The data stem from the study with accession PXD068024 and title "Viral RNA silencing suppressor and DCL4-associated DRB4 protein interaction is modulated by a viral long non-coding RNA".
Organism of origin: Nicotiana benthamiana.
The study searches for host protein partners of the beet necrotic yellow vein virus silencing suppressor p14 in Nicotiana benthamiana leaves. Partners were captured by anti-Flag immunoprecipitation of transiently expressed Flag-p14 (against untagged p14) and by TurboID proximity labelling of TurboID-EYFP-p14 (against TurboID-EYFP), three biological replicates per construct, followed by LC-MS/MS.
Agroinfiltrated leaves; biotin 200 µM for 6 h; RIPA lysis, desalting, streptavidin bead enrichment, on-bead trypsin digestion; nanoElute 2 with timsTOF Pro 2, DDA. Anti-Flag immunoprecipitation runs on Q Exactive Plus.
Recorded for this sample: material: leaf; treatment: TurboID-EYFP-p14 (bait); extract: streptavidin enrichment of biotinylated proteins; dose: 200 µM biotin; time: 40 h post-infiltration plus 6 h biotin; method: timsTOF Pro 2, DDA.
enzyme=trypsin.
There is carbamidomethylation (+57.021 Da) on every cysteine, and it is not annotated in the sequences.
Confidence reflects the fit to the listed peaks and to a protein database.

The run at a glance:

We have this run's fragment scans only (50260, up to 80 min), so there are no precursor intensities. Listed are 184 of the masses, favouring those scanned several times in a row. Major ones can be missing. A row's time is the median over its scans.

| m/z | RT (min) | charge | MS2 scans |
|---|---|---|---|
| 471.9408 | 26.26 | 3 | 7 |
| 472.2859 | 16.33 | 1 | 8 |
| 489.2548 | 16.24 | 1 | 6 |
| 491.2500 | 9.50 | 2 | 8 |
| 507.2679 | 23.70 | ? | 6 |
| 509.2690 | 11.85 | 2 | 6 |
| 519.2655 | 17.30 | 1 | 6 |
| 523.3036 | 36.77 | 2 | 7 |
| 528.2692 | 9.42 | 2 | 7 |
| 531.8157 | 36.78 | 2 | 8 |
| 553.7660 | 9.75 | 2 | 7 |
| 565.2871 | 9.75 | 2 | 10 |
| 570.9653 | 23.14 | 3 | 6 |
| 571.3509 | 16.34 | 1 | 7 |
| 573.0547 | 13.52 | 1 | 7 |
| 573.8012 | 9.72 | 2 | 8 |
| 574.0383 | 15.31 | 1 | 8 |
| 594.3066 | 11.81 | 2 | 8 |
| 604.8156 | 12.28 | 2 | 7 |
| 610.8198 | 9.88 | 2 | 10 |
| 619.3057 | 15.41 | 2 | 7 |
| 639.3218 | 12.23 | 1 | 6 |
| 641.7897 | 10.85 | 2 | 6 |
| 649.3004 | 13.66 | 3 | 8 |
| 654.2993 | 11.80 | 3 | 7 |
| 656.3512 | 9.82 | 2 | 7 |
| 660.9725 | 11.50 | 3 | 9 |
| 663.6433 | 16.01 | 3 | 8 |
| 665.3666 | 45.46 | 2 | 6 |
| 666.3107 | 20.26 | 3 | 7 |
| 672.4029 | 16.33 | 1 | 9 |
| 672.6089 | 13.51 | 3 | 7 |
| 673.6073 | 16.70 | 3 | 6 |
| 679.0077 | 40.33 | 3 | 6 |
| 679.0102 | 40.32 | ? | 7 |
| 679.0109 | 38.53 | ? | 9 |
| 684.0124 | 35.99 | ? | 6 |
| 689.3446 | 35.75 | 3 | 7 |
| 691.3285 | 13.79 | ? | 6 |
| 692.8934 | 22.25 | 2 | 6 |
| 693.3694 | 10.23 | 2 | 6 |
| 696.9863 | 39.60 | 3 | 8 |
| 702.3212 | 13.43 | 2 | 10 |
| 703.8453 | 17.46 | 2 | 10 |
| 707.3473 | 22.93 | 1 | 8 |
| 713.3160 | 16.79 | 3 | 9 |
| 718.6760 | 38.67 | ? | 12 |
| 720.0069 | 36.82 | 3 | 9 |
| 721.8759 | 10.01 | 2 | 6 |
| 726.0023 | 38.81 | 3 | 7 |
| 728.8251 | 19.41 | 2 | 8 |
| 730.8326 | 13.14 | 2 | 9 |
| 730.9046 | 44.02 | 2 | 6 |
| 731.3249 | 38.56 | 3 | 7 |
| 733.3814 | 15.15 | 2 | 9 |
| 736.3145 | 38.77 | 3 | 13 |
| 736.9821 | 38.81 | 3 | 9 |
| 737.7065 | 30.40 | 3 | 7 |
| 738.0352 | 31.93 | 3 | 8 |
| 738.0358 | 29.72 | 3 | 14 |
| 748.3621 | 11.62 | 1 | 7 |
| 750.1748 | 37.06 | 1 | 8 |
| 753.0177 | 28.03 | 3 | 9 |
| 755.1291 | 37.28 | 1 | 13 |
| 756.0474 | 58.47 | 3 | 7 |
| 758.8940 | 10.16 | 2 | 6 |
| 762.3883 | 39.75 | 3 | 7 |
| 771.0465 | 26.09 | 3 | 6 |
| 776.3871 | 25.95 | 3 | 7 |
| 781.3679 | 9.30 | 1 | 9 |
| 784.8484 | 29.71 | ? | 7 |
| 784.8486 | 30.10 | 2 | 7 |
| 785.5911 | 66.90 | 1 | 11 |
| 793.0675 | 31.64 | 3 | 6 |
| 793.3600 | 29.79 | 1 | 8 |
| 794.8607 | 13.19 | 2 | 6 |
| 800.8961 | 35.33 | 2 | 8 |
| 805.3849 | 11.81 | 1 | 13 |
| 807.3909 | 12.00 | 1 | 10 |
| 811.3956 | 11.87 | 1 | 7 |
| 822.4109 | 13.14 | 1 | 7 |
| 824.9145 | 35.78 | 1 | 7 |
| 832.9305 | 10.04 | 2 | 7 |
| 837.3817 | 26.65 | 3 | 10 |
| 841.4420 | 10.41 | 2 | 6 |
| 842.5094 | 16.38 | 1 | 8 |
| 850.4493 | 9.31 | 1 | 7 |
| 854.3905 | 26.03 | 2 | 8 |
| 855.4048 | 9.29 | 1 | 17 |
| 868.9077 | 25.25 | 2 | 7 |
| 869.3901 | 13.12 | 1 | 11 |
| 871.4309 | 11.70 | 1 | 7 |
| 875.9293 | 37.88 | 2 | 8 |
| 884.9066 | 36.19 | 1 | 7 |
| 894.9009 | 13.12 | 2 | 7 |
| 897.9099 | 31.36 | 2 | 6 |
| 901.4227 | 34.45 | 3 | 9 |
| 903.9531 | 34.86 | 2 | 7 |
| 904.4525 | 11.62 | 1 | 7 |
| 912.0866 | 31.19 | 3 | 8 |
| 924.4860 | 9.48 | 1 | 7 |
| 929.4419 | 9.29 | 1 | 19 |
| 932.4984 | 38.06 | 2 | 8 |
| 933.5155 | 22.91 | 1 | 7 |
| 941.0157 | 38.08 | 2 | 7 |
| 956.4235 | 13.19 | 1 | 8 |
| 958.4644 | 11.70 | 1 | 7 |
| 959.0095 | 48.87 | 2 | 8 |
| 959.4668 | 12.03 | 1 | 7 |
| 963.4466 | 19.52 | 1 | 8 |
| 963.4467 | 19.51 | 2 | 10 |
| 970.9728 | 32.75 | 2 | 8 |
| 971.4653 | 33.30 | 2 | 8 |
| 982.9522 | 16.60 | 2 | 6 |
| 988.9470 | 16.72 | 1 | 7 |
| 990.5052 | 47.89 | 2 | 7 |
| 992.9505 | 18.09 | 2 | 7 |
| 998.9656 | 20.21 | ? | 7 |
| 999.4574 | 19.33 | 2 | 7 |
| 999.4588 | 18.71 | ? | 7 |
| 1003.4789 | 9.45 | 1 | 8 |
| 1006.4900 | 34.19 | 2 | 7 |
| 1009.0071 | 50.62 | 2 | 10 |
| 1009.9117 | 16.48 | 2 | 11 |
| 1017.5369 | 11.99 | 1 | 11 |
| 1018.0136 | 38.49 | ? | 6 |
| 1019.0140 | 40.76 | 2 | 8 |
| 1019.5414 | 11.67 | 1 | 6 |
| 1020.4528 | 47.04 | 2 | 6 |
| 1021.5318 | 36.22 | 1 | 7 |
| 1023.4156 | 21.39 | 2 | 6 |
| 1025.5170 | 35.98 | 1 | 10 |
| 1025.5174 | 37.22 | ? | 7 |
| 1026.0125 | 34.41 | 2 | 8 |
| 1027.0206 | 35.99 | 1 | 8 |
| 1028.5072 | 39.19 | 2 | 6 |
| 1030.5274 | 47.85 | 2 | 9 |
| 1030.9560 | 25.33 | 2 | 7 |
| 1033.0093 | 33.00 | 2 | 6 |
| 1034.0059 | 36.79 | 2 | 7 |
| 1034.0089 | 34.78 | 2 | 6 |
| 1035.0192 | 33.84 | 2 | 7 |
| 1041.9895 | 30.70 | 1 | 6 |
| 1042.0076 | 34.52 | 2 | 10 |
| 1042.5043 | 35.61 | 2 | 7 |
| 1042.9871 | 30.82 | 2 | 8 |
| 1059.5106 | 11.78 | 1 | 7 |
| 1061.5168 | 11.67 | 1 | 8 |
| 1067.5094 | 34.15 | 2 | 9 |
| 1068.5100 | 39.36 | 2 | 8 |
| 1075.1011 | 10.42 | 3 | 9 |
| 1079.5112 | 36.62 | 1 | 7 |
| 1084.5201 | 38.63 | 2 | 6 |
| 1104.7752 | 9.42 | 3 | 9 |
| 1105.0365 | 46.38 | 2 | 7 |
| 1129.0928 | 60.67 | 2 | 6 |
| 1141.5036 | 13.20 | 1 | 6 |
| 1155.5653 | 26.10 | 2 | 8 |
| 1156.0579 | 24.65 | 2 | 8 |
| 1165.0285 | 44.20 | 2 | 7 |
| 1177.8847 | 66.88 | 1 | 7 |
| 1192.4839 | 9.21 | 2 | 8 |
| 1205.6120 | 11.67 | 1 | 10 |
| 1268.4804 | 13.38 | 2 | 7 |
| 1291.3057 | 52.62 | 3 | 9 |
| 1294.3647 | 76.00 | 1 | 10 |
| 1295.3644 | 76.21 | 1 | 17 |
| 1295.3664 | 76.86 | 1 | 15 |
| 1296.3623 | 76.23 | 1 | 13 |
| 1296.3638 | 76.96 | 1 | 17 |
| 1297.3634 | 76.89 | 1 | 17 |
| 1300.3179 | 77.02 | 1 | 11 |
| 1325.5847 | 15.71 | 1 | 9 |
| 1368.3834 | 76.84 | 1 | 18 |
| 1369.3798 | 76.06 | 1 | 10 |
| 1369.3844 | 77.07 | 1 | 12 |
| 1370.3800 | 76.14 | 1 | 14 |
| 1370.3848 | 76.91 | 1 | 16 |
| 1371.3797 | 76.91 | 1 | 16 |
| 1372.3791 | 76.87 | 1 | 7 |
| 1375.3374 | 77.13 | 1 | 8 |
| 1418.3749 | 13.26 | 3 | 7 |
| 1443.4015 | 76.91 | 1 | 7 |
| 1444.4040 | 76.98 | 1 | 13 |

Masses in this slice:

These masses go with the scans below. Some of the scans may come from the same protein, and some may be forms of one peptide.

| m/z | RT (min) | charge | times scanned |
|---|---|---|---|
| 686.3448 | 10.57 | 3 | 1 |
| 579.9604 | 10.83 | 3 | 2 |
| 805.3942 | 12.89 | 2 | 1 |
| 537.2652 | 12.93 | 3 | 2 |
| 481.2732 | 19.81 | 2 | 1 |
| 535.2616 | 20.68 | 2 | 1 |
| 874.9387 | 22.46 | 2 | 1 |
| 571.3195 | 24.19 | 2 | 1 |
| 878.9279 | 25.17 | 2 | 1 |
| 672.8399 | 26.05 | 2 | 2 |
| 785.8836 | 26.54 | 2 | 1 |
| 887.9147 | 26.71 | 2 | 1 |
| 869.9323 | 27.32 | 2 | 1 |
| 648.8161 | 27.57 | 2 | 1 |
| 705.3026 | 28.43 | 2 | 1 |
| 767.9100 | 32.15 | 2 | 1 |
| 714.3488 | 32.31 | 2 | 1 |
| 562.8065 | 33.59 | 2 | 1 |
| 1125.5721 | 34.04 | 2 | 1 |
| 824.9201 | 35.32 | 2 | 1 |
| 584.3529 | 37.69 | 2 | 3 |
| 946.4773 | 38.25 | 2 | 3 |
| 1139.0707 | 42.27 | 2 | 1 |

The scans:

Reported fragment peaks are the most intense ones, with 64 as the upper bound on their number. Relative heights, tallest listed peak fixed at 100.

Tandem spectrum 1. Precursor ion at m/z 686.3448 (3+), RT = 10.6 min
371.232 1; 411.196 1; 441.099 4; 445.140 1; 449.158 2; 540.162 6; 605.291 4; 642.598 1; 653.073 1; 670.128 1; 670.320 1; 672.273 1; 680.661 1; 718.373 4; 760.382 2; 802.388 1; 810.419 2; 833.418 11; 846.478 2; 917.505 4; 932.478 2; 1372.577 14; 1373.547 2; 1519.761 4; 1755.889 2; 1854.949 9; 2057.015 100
First choice: SDVHVSKEEEAKIEEATR
Confidence: 90%
Annotated peaks:
605.291 y5
670.320 b12^2
680.661 precursor-17^3
718.373 y6
760.382 y13^2
846.478 y7
917.505 y8
1519.761 y13
1755.889 y15
1854.949 y16
2057.015 precursor

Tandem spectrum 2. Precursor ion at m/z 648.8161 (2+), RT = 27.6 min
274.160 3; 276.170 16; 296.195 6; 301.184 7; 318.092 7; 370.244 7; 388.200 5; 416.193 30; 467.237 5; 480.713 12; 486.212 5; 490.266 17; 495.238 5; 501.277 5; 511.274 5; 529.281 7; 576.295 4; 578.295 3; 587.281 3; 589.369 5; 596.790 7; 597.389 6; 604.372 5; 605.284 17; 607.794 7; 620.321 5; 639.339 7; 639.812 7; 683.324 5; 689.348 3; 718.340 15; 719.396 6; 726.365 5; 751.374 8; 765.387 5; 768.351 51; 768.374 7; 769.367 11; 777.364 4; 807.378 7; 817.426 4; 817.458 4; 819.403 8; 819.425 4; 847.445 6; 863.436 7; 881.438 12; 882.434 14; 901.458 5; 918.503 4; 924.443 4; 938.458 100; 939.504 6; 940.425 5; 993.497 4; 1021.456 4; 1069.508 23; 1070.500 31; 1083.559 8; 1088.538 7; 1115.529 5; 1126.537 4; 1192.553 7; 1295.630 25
First choice: NIMGIYDVDTR
Confidence: 99%
Annotated peaks:
276.170 y2
388.200 a4
416.193 b4
490.266 y4
511.274 b5-18
529.281 b5
587.281 y5-18
605.284 y5
639.812 precursor-18^2
768.351 y6
807.378 b7
863.436 y7-18
881.438 y7
938.458 y8
1021.456 b9
1069.508 y9

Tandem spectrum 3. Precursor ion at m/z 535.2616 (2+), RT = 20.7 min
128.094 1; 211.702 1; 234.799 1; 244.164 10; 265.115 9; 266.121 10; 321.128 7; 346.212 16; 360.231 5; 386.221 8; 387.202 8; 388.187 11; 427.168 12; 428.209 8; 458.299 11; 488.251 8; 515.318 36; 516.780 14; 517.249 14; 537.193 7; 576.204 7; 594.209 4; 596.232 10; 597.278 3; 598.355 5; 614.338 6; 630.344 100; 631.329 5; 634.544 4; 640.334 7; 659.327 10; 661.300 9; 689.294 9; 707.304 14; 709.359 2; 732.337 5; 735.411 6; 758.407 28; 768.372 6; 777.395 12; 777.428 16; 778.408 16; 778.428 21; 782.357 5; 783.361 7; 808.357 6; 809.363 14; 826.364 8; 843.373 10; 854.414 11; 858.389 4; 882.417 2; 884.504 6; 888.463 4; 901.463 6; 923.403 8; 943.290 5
First choice: EYFDGITPK
Confidence: 99%
Annotated peaks:
244.164 y2
265.115 a2
458.299 y4
515.318 y5
537.193 b4-18
594.209 b5-18
630.344 y6
707.304 b6-18
777.428 y7
808.357 b7-18
826.364 b7
923.403 b8

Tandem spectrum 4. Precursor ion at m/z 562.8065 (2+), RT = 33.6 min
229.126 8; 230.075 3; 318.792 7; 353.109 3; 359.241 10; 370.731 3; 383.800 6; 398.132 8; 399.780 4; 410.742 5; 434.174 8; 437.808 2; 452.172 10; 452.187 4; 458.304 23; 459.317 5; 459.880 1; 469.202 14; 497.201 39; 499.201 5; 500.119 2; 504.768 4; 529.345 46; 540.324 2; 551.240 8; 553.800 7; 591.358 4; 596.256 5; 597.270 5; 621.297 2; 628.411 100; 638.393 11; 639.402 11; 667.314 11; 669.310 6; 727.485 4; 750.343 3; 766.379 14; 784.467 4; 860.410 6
First choice: [Gln->pyro-Glu]-QGDNVVAVLAR
Confidence: 99%
Annotated peaks:
229.126 y2-17
359.241 y3
398.132 b4
458.304 y4
469.202 a5
497.201 b5
529.345 y5
553.800 precursor-18^2
596.256 b6
628.411 y6
667.314 b7
727.485 y7
766.379 b8

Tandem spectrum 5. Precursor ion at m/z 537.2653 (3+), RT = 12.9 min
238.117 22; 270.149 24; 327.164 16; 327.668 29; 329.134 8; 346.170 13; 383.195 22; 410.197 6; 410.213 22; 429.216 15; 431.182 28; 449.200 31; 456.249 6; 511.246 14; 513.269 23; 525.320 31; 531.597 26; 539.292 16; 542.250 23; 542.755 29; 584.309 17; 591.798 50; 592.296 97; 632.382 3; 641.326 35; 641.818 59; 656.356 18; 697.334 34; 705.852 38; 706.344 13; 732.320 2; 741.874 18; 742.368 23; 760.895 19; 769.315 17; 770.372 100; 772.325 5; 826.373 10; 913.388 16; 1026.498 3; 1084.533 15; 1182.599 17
First choice: AGAEVVGISGDDPASHK
Confidence: 99%
Annotated peaks:
270.149 y5^2
327.668 y6^2
410.197 b5-18
531.597 precursor-17^3
539.292 y5
542.250 y11^2
542.755 y11^2 isotope
584.309 b7
591.798 y12^2
641.326 y13^2
697.334 y14-17^2
705.852 y14^2
826.373 y8
913.388 y9
1026.498 y10

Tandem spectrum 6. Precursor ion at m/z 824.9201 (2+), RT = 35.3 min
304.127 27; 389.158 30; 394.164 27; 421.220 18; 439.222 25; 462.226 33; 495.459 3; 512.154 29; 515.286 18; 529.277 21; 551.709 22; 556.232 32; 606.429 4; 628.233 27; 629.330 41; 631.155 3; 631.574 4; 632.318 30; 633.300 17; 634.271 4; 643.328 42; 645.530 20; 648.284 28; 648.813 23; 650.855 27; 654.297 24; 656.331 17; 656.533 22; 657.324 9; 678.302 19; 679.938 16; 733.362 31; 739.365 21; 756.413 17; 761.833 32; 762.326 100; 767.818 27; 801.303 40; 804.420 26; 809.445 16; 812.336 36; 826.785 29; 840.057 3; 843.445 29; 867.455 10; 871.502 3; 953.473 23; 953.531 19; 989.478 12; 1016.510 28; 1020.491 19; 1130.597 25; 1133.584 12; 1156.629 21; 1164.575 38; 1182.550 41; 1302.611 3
First choice: none found

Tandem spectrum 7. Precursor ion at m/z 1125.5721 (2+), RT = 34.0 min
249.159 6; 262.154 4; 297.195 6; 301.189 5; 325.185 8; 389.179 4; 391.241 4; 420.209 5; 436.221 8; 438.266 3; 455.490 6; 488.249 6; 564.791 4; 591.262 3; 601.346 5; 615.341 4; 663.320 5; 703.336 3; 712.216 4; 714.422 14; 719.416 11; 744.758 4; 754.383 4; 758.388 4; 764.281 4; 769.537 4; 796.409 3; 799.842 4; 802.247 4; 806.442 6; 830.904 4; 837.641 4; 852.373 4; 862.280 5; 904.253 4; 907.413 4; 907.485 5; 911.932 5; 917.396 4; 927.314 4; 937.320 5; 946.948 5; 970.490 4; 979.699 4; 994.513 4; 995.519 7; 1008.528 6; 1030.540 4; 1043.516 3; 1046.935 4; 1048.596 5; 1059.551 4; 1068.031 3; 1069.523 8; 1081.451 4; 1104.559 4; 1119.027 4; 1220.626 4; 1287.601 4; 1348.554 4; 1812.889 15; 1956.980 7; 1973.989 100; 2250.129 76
First choice: LYPQVIDSNPESTSPFLSQK
Confidence: 90%
Annotated peaks:
249.159 a2
488.249 internal YPQV
601.346 b5
714.422 b6
719.416 y6
806.442 y7
907.485 y8
994.513 y9
1030.540 b9
1220.626 y11
1956.980 y18-17
1973.989 y18
2250.129 precursor

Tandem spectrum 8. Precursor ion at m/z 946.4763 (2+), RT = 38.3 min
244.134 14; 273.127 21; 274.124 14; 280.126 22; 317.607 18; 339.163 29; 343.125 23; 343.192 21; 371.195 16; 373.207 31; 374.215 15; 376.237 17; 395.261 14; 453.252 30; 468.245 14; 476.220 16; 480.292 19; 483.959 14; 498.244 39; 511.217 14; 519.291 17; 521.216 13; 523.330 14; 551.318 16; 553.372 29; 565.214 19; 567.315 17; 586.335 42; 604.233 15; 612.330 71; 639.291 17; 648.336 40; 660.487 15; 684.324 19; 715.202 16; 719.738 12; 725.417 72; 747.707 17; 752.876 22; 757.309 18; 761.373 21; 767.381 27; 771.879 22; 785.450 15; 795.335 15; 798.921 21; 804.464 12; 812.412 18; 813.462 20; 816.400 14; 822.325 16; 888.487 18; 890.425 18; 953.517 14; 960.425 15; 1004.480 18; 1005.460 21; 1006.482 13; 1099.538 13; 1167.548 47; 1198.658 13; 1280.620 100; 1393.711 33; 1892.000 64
First choice: N[Deamidated]GVVQLIYNNQFQPEK
Confidence: 75%
Annotated peaks:
244.134 a3
371.195 b4
373.207 y3
612.330 b6
648.336 y5
725.417 b7
752.876 y12-17^2
888.487 b8
890.425 y7
1004.480 y8
1099.538 b10-17
1167.548 y9
1280.620 y10
1393.711 y11

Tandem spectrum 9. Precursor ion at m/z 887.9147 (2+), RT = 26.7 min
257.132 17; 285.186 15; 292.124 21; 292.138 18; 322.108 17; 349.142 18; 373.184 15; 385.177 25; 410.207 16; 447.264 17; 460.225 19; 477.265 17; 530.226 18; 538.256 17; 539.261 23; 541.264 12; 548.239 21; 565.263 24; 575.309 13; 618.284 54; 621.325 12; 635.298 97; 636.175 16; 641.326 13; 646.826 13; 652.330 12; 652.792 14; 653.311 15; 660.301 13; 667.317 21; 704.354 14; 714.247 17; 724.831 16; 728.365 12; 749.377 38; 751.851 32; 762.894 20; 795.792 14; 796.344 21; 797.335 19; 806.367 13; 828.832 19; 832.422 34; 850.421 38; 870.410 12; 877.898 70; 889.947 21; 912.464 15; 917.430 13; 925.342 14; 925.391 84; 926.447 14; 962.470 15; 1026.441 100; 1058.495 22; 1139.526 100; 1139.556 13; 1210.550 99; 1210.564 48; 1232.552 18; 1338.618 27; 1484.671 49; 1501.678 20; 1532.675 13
First choice: SSVYQALTEEEYEAR
Confidence: 99%
Annotated peaks:
538.256 y4
548.239 b5-17
565.263 b5
618.284 b6-18
667.317 y5
749.377 b7
796.344 y6
832.422 b8-18
850.421 b8
925.391 y7
1026.441 y8
1139.526 y9
1210.564 y10
1338.618 y11
1484.671 y12-17
1501.678 y12

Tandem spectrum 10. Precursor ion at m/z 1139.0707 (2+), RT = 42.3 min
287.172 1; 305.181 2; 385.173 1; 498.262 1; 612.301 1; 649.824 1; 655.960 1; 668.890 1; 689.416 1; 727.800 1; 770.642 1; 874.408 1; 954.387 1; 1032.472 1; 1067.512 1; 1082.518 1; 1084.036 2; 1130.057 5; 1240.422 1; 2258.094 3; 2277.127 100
First choice: IPSEANDEDNLLNYGLTIASK
Confidence: 90%
Annotated peaks:
287.172 y3-18
305.181 y3
498.262 b5
612.301 b6
689.416 y7
1082.518 y20^2
1130.057 precursor-18^2
2277.127 precursor

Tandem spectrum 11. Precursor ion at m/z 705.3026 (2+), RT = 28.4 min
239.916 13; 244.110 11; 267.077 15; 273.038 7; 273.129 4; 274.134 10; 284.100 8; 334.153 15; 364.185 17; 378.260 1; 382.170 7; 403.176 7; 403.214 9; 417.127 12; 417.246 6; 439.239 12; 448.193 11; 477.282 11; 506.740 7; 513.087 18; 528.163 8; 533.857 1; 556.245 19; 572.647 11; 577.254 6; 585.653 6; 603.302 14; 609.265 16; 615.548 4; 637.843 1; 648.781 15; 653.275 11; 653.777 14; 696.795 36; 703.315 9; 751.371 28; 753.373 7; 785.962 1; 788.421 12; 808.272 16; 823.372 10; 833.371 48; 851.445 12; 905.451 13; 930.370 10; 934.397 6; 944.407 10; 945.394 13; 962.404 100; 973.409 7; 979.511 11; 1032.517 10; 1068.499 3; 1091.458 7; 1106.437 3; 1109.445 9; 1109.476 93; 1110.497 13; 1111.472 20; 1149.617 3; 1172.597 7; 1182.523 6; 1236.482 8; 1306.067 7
First choice: NWFEDDDALER
Confidence: 99%
Annotated peaks:
284.100 b2-17
334.153 internal WF
417.127 internal DDDA
417.246 y3
448.193 b3
603.302 y5
696.795 precursor-17^2
833.371 y7
944.407 y8-18
945.394 y8-17
962.404 y8
1091.458 y9-18
1106.437 b9
1109.476 y9

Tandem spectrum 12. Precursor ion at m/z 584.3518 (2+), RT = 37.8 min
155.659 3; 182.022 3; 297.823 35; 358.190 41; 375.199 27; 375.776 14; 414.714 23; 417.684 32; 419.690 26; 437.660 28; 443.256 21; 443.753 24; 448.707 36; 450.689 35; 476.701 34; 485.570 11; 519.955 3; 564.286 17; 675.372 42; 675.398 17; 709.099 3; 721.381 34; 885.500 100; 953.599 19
First choice: not identified

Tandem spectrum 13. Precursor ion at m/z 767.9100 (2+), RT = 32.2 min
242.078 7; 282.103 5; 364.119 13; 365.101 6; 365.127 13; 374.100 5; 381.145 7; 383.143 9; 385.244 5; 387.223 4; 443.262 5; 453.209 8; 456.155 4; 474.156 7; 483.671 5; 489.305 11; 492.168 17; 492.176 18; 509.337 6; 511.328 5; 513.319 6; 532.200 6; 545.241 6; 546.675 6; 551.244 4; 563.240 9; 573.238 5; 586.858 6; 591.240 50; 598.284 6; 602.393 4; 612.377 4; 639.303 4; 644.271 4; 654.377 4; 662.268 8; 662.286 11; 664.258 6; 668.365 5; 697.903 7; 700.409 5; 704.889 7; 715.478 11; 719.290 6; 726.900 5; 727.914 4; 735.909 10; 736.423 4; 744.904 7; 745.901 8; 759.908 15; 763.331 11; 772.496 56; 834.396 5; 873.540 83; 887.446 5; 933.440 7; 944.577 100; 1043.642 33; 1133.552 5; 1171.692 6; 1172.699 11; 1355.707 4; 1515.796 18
First choice: M[Oxidation]SEQVATGLLSGVVK
Confidence: 99%
Annotated peaks:
364.119 b3
385.244 y4-17
489.305 y5
492.176 b4
513.319 y11-18^2
573.238 b5-18
591.240 b5
598.284 b6-64
602.393 y6
644.271 b6-18
662.286 b6
715.478 y7
735.909 precursor-64^2
763.331 b7
772.496 y8
873.540 y9
933.440 b9
944.577 y10
1043.642 y11
1133.552 b11
1171.692 y12

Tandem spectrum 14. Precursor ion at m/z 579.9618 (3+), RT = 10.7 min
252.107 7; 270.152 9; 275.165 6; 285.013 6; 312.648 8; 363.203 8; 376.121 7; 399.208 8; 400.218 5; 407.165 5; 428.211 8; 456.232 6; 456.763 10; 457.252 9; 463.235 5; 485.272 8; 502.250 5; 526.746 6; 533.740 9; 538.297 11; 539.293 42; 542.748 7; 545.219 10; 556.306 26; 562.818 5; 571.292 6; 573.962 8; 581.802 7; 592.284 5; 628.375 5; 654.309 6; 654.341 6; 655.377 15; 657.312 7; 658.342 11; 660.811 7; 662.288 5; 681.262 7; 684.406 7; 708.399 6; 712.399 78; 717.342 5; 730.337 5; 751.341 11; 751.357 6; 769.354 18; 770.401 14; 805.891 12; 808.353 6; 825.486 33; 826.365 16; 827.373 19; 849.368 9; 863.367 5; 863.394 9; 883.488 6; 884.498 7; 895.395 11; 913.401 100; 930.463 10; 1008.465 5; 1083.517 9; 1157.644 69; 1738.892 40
Compared with scan 5, this peptide measures about 128.09 Da heavier. The peaks in common include that scan's y5, y5^2, y8 and y9. Moved by the same mass: that scan's b7 to 712.399 (b8 here).
First choice: KAGAEVVGISGDDPASHK
Confidence: 90%
Annotated peaks:
270.152 y5^2
456.763 b10^2
485.272 b11^2
533.740 y11-17^2
538.297 b6-18
539.293 y5
556.306 b6
573.962 precursor-18^3
654.309 y6
655.377 b7
684.406 a8
712.399 b8
751.341 y7-18
769.354 y7
808.353 y8-18
825.486 b9
826.365 y8
895.395 y9-18
913.401 y9
1008.465 y10-18
1083.517 y11

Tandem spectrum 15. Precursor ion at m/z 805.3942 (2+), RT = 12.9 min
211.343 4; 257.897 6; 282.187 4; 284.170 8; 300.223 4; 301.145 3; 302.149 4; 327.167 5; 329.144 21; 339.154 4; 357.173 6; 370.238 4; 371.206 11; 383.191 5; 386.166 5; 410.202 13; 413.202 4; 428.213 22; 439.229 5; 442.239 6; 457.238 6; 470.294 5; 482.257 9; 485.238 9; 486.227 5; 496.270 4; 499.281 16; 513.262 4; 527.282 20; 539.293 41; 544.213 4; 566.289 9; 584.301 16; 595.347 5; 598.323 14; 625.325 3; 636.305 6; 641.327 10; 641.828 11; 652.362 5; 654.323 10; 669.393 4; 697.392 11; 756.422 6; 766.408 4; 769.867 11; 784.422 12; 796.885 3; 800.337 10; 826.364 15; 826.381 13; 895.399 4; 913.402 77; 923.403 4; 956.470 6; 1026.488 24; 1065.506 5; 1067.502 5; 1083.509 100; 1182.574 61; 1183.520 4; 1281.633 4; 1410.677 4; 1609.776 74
The same neutral mass as scan 5, in a different charge state and at about the same time. Shared peaks include that scan's b7, y5, y8, y9, y10 and y13^2.
First choice: AGAEVVGISGDDPASHK
Confidence: 99%
Annotated peaks:
284.170 y2
329.144 b4
371.206 y3
410.202 b5-18
428.213 b5
442.239 y4
527.282 b6
539.293 y5
566.289 b7-18
584.301 b7
636.305 y6-18
641.327 y13^2
641.828 y13^2 isotope
654.323 y6
669.393 a8
697.392 b8
756.422 a9
766.408 b9-18
769.867 y16^2
784.422 b9
796.885 precursor-17^2
826.364 y8
895.399 y9-18
913.402 y9
956.470 b11
1026.488 y10
1065.506 y11-18
1083.509 y11
1182.574 y12
1281.633 y13
1410.677 y14
1609.776 precursor

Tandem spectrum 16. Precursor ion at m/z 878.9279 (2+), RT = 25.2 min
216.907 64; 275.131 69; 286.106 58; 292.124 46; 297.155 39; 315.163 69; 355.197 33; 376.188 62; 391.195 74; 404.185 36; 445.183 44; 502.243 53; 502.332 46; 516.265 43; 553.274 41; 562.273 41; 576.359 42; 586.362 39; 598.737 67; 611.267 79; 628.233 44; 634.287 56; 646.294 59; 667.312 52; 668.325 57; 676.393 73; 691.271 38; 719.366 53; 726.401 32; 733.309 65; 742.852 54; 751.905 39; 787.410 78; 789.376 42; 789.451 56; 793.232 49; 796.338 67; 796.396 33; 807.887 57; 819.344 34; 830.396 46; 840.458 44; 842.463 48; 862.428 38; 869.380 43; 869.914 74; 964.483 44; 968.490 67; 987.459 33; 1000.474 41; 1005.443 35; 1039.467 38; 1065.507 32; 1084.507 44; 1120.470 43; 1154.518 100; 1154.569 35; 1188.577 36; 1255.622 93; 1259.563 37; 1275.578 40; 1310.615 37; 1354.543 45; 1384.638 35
First choice: VSSVETADEYTIDLSK
Confidence: 70%
Annotated peaks:
355.197 b4-18
502.243 b5
676.393 y6
789.376 b8
869.914 precursor-18^2
968.490 y8
1065.507 y9-18
1154.569 y10
1255.622 y11
1384.638 y12

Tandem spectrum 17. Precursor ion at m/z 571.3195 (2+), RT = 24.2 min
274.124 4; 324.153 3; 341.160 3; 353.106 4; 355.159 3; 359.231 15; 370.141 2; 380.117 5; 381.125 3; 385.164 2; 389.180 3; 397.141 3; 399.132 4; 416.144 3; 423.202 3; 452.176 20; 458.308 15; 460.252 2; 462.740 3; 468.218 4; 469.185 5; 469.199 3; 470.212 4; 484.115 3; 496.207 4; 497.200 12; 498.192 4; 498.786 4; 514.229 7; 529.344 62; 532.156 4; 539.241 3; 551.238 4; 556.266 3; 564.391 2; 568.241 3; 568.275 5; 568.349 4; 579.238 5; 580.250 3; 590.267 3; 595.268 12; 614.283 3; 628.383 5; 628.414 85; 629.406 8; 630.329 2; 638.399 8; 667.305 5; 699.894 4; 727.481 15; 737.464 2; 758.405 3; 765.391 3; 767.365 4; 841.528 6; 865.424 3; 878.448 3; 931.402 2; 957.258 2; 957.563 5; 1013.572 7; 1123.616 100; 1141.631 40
Relative to scan 4, this peptide measures about 17.03 Da heavier. The peaks in common include scan 4's y4, y5, y6 and y7. Moved by the same mass: that scan's b5 to 514.229.
First choice: QGDNVVAVLAR
Confidence: 99%
Annotated peaks:
458.308 y4
497.200 b5-17
514.229 b5
529.344 y5
628.414 y6
667.305 b7-17
727.481 y7
765.391 b8-18
841.528 y8
1013.572 y10
1141.631 precursor

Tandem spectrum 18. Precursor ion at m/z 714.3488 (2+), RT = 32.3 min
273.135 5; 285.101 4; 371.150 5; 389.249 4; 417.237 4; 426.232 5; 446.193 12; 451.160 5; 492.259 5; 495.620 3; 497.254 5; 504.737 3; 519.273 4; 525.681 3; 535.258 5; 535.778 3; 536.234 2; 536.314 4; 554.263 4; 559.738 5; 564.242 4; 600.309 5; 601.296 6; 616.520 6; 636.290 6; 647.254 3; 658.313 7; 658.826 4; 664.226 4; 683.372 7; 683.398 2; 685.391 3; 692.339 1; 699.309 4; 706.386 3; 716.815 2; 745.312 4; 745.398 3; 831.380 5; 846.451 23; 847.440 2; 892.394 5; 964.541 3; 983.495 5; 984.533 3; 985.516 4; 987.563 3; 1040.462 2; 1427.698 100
First choice: LDESHYFFTLR
Confidence: 99%
Annotated peaks:
389.249 y3
492.259 y7^2
535.778 y8^2
536.314 y4
564.242 b5-18
683.398 y5
745.312 b6
846.451 y6
892.394 b7
983.495 y7
1427.698 precursor

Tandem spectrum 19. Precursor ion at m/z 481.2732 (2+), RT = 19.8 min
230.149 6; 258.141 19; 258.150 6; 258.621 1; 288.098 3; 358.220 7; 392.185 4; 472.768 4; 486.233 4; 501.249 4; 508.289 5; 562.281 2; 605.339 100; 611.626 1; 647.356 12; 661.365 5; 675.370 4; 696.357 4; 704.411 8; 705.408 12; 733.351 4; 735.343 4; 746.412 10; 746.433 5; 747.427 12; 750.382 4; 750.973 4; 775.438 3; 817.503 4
First choice: SGIVPVAYR
Confidence: 98%
Annotated peaks:
230.149 a3
258.141 b3
472.768 precursor-17^2
508.289 y4
605.339 y5
704.411 y6
817.503 y7

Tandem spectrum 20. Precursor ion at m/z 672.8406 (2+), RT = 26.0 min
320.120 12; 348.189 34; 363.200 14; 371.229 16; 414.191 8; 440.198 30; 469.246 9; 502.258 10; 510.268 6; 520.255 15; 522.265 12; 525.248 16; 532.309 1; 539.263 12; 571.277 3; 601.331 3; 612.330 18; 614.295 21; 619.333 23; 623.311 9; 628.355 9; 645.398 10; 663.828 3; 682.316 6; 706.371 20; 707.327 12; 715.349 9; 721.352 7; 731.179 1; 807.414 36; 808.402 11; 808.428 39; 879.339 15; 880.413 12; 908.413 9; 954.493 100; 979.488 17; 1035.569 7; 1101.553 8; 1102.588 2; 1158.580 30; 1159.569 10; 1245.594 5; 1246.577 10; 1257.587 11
First choice: VSGFFTSSIANSK
Confidence: 99%
Annotated peaks:
348.189 y3
520.255 b5-18
532.309 y5
571.277 y11-17^2
601.331 y6-18
614.295 y12-18^2
619.333 y6
623.311 y12^2
663.828 precursor-18^2
706.371 y7
807.414 y8
954.493 y9
979.488 b10-18
1101.553 y10
1158.580 y11
1245.594 y12

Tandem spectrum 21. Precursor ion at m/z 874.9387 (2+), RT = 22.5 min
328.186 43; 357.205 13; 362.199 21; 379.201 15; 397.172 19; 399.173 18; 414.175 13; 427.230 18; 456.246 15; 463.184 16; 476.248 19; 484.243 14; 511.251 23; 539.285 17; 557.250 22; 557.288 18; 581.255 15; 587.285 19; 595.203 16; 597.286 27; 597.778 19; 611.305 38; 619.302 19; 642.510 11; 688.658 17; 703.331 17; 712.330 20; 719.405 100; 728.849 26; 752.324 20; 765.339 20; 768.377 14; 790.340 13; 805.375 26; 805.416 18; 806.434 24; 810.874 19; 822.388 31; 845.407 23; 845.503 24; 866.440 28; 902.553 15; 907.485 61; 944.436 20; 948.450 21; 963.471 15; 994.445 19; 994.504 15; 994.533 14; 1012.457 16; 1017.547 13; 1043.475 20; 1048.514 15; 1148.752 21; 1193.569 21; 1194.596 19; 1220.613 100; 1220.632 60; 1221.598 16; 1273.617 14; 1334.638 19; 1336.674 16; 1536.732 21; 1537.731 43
Relative to scan 7, this peptide measures about 501.27 Da lighter. Shared peaks include that scan's y6, y7, y8, y9 and y11.
First choice: VIDSNPESTSPFLSQK
Confidence: 99%
Annotated peaks:
328.186 b3
362.199 y3
476.248 internal FLSQ
511.251 b5-18
719.405 y6
806.434 y7
866.440 precursor-17^2
907.485 y8
994.533 y9
1012.457 b10-18
1220.613 y11
1334.638 y12
1536.732 y14

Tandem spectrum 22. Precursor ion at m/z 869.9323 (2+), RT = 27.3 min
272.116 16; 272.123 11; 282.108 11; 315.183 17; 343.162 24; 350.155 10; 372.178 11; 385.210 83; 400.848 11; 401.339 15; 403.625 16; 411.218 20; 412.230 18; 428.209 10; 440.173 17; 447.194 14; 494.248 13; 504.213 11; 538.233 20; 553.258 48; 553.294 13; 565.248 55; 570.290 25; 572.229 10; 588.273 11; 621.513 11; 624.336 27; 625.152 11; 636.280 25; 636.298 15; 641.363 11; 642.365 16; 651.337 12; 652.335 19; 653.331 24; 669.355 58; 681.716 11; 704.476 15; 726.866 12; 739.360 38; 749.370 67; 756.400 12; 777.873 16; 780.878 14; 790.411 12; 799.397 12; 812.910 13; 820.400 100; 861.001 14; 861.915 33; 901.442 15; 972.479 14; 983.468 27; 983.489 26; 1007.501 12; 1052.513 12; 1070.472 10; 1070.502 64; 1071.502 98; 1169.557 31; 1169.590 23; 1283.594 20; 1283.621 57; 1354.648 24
First choice: AAELANVSYALADDSTK
Confidence: 99%
Annotated peaks:
272.123 b3
385.210 b4
553.258 b6-17
565.248 y5
570.290 b6
636.280 y6
641.363 a7
651.337 b7-18
652.335 b7-17
669.355 b7
739.360 b8-17
749.370 y7
756.400 b8
820.400 y8
901.442 b9-18
972.479 b10-18
983.468 y9
1070.502 y10
1169.557 y11
1283.621 y12
1354.648 y13

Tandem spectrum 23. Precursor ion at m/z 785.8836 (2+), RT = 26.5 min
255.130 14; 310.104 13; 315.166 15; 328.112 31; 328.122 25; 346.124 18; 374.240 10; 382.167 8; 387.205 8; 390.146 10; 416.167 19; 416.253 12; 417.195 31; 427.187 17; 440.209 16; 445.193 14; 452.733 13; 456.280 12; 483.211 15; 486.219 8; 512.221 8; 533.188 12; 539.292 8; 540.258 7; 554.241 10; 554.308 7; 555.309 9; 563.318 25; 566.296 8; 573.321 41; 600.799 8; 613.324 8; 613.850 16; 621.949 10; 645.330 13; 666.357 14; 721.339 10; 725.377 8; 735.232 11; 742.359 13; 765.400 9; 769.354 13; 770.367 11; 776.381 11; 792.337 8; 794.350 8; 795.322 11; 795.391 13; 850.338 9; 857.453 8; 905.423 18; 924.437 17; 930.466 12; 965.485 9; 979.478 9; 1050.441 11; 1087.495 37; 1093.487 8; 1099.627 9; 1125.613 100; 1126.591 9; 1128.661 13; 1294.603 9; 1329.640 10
First choice: GLAEIYEEEYVQK
Confidence: 90%
Annotated peaks:
374.240 y3
600.799 y9^2
666.357 y5
776.381 b7
795.391 y6
905.423 b8
924.437 y7
1087.495 y8
1329.640 y10

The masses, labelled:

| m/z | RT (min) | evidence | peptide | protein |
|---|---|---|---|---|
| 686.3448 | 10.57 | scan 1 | SDVHVSKEEEAKIEEATR | Uncharacterized protein LOC104213946 (A0A1U7V0N4) |
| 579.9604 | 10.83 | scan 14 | KAGAEVVGISGDDPASHK | Peroxiredoxin Q, chloroplastic (A0A1S4B900) |
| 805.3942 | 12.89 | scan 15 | AGAEVVGISGDDPASHK | Peroxiredoxin Q, chloroplastic (A0A1S4B900) |
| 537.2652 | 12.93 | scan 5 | AGAEVVGISGDDPASHK | Peroxiredoxin Q, chloroplastic (A0A1S4B900) |
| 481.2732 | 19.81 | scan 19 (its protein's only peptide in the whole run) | SGIVPVAYR | Expansin (A0A1U7VGL4) (rests on one peptide) |
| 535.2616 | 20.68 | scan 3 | EYFDGITPK | Uncharacterized protein LOC104213946 (A0A1U7V0N4) |
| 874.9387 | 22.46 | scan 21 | VIDSNPESTSPFLSQK | Senescence/dehydration-associated protein At4g35985, chloroplastic-like (A0AC58TAF8) |
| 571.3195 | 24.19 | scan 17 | QGDNVVAVLAR | Senescence/dehydration-associated protein At4g35985, chloroplastic-like (A0AC58TAF8) |
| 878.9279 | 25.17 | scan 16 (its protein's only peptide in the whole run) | VSSVETADEYTIDLSK (uncertain) | non-specific serine/threonine protein kinase (A0A1U7XLI5), if the peptide is right (rests on one peptide) |
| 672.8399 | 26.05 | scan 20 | VSGFFTSSIANSK | Senescence/dehydration-associated protein At4g35985, chloroplastic-like (A0AC58TAF8) |
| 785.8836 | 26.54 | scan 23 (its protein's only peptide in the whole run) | GLAEIYEEEYVQK | U3 small nucleolar ribonucleoprotein protein MPP10 isoform X1 (A0A1U7W536) (rests on one peptide) |
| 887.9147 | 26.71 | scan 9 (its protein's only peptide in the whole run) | SSVYQALTEEEYEAR | Cyclin-dependent kinase 8 isoform X1 (A0A1U7WCI9) (rests on one peptide) |
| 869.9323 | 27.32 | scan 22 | AAELANVSYALADDSTK | Probable alanine--tRNA ligase, chloroplastic (A0A1U7W1I3) |
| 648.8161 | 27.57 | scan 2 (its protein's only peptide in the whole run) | NIMGIYDVDTR | Carbamoyl phosphate synthase small chain, chloroplastic (A0A1U7Y409) (rests on one peptide) |
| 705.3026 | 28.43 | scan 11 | NWFEDDDALER | Zeaxanthin epoxidase, chloroplastic (A0A1U7VLZ2) |
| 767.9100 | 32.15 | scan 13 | M[Oxidation]SEQVATGLLSGVVK | Senescence/dehydration-associated protein At4g35985, chloroplastic-like (A0AC58TAF8) |
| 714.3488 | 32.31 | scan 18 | LDESHYFFTLR | Senescence/dehydration-associated protein At4g35985, chloroplastic-like (A0AC58TAF8) |
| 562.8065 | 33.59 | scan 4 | [Gln->pyro-Glu]-QGDNVVAVLAR | Senescence/dehydration-associated protein At4g35985, chloroplastic-like (A0AC58TAF8) |
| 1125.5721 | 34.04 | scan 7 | LYPQVIDSNPESTSPFLSQK | Senescence/dehydration-associated protein At4g35985, chloroplastic-like (A0AC58TAF8) |
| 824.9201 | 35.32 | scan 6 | unassigned | - |
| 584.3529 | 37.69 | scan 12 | unassigned | - |
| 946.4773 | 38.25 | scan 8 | N[Deamidated]GVVQLIYNNQFQPEK (uncertain) | Peroxiredoxin Q, chloroplastic (A0A1S4B900), if the peptide is right |
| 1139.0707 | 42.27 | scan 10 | IPSEANDEDNLLNYGLTIASK | Senescence/dehydration-associated protein At4g35985, chloroplastic-like (A0AC58TAF8) |

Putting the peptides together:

- Scans 1 and 3: 2 peptides of Uncharacterized protein LOC104213946 (LOC104213946, A0A1U7V0N4, Nicotiana sylvestris). These scans cover residues 12-38 of its 168 residues.
- Scans 4, 7, 10, 13, 17, 18, 20 and 21: 7 peptides of Senescence/dehydration-associated protein At4g35985, chloroplastic-like (LOC107803418, A0AC58TAF8, Nicotiana tabacum). These scans cover residues 11-30, 103-113, 131-162 and 300-327 of its 374 residues.
- Scans 5, 14 and 15: 2 peptides of Peroxiredoxin Q, chloroplastic (LOC107805800, A0A1S4B900, Nicotiana tabacum). These scans cover residues 127-144 of its 216 residues. Scan 8 may belong here too.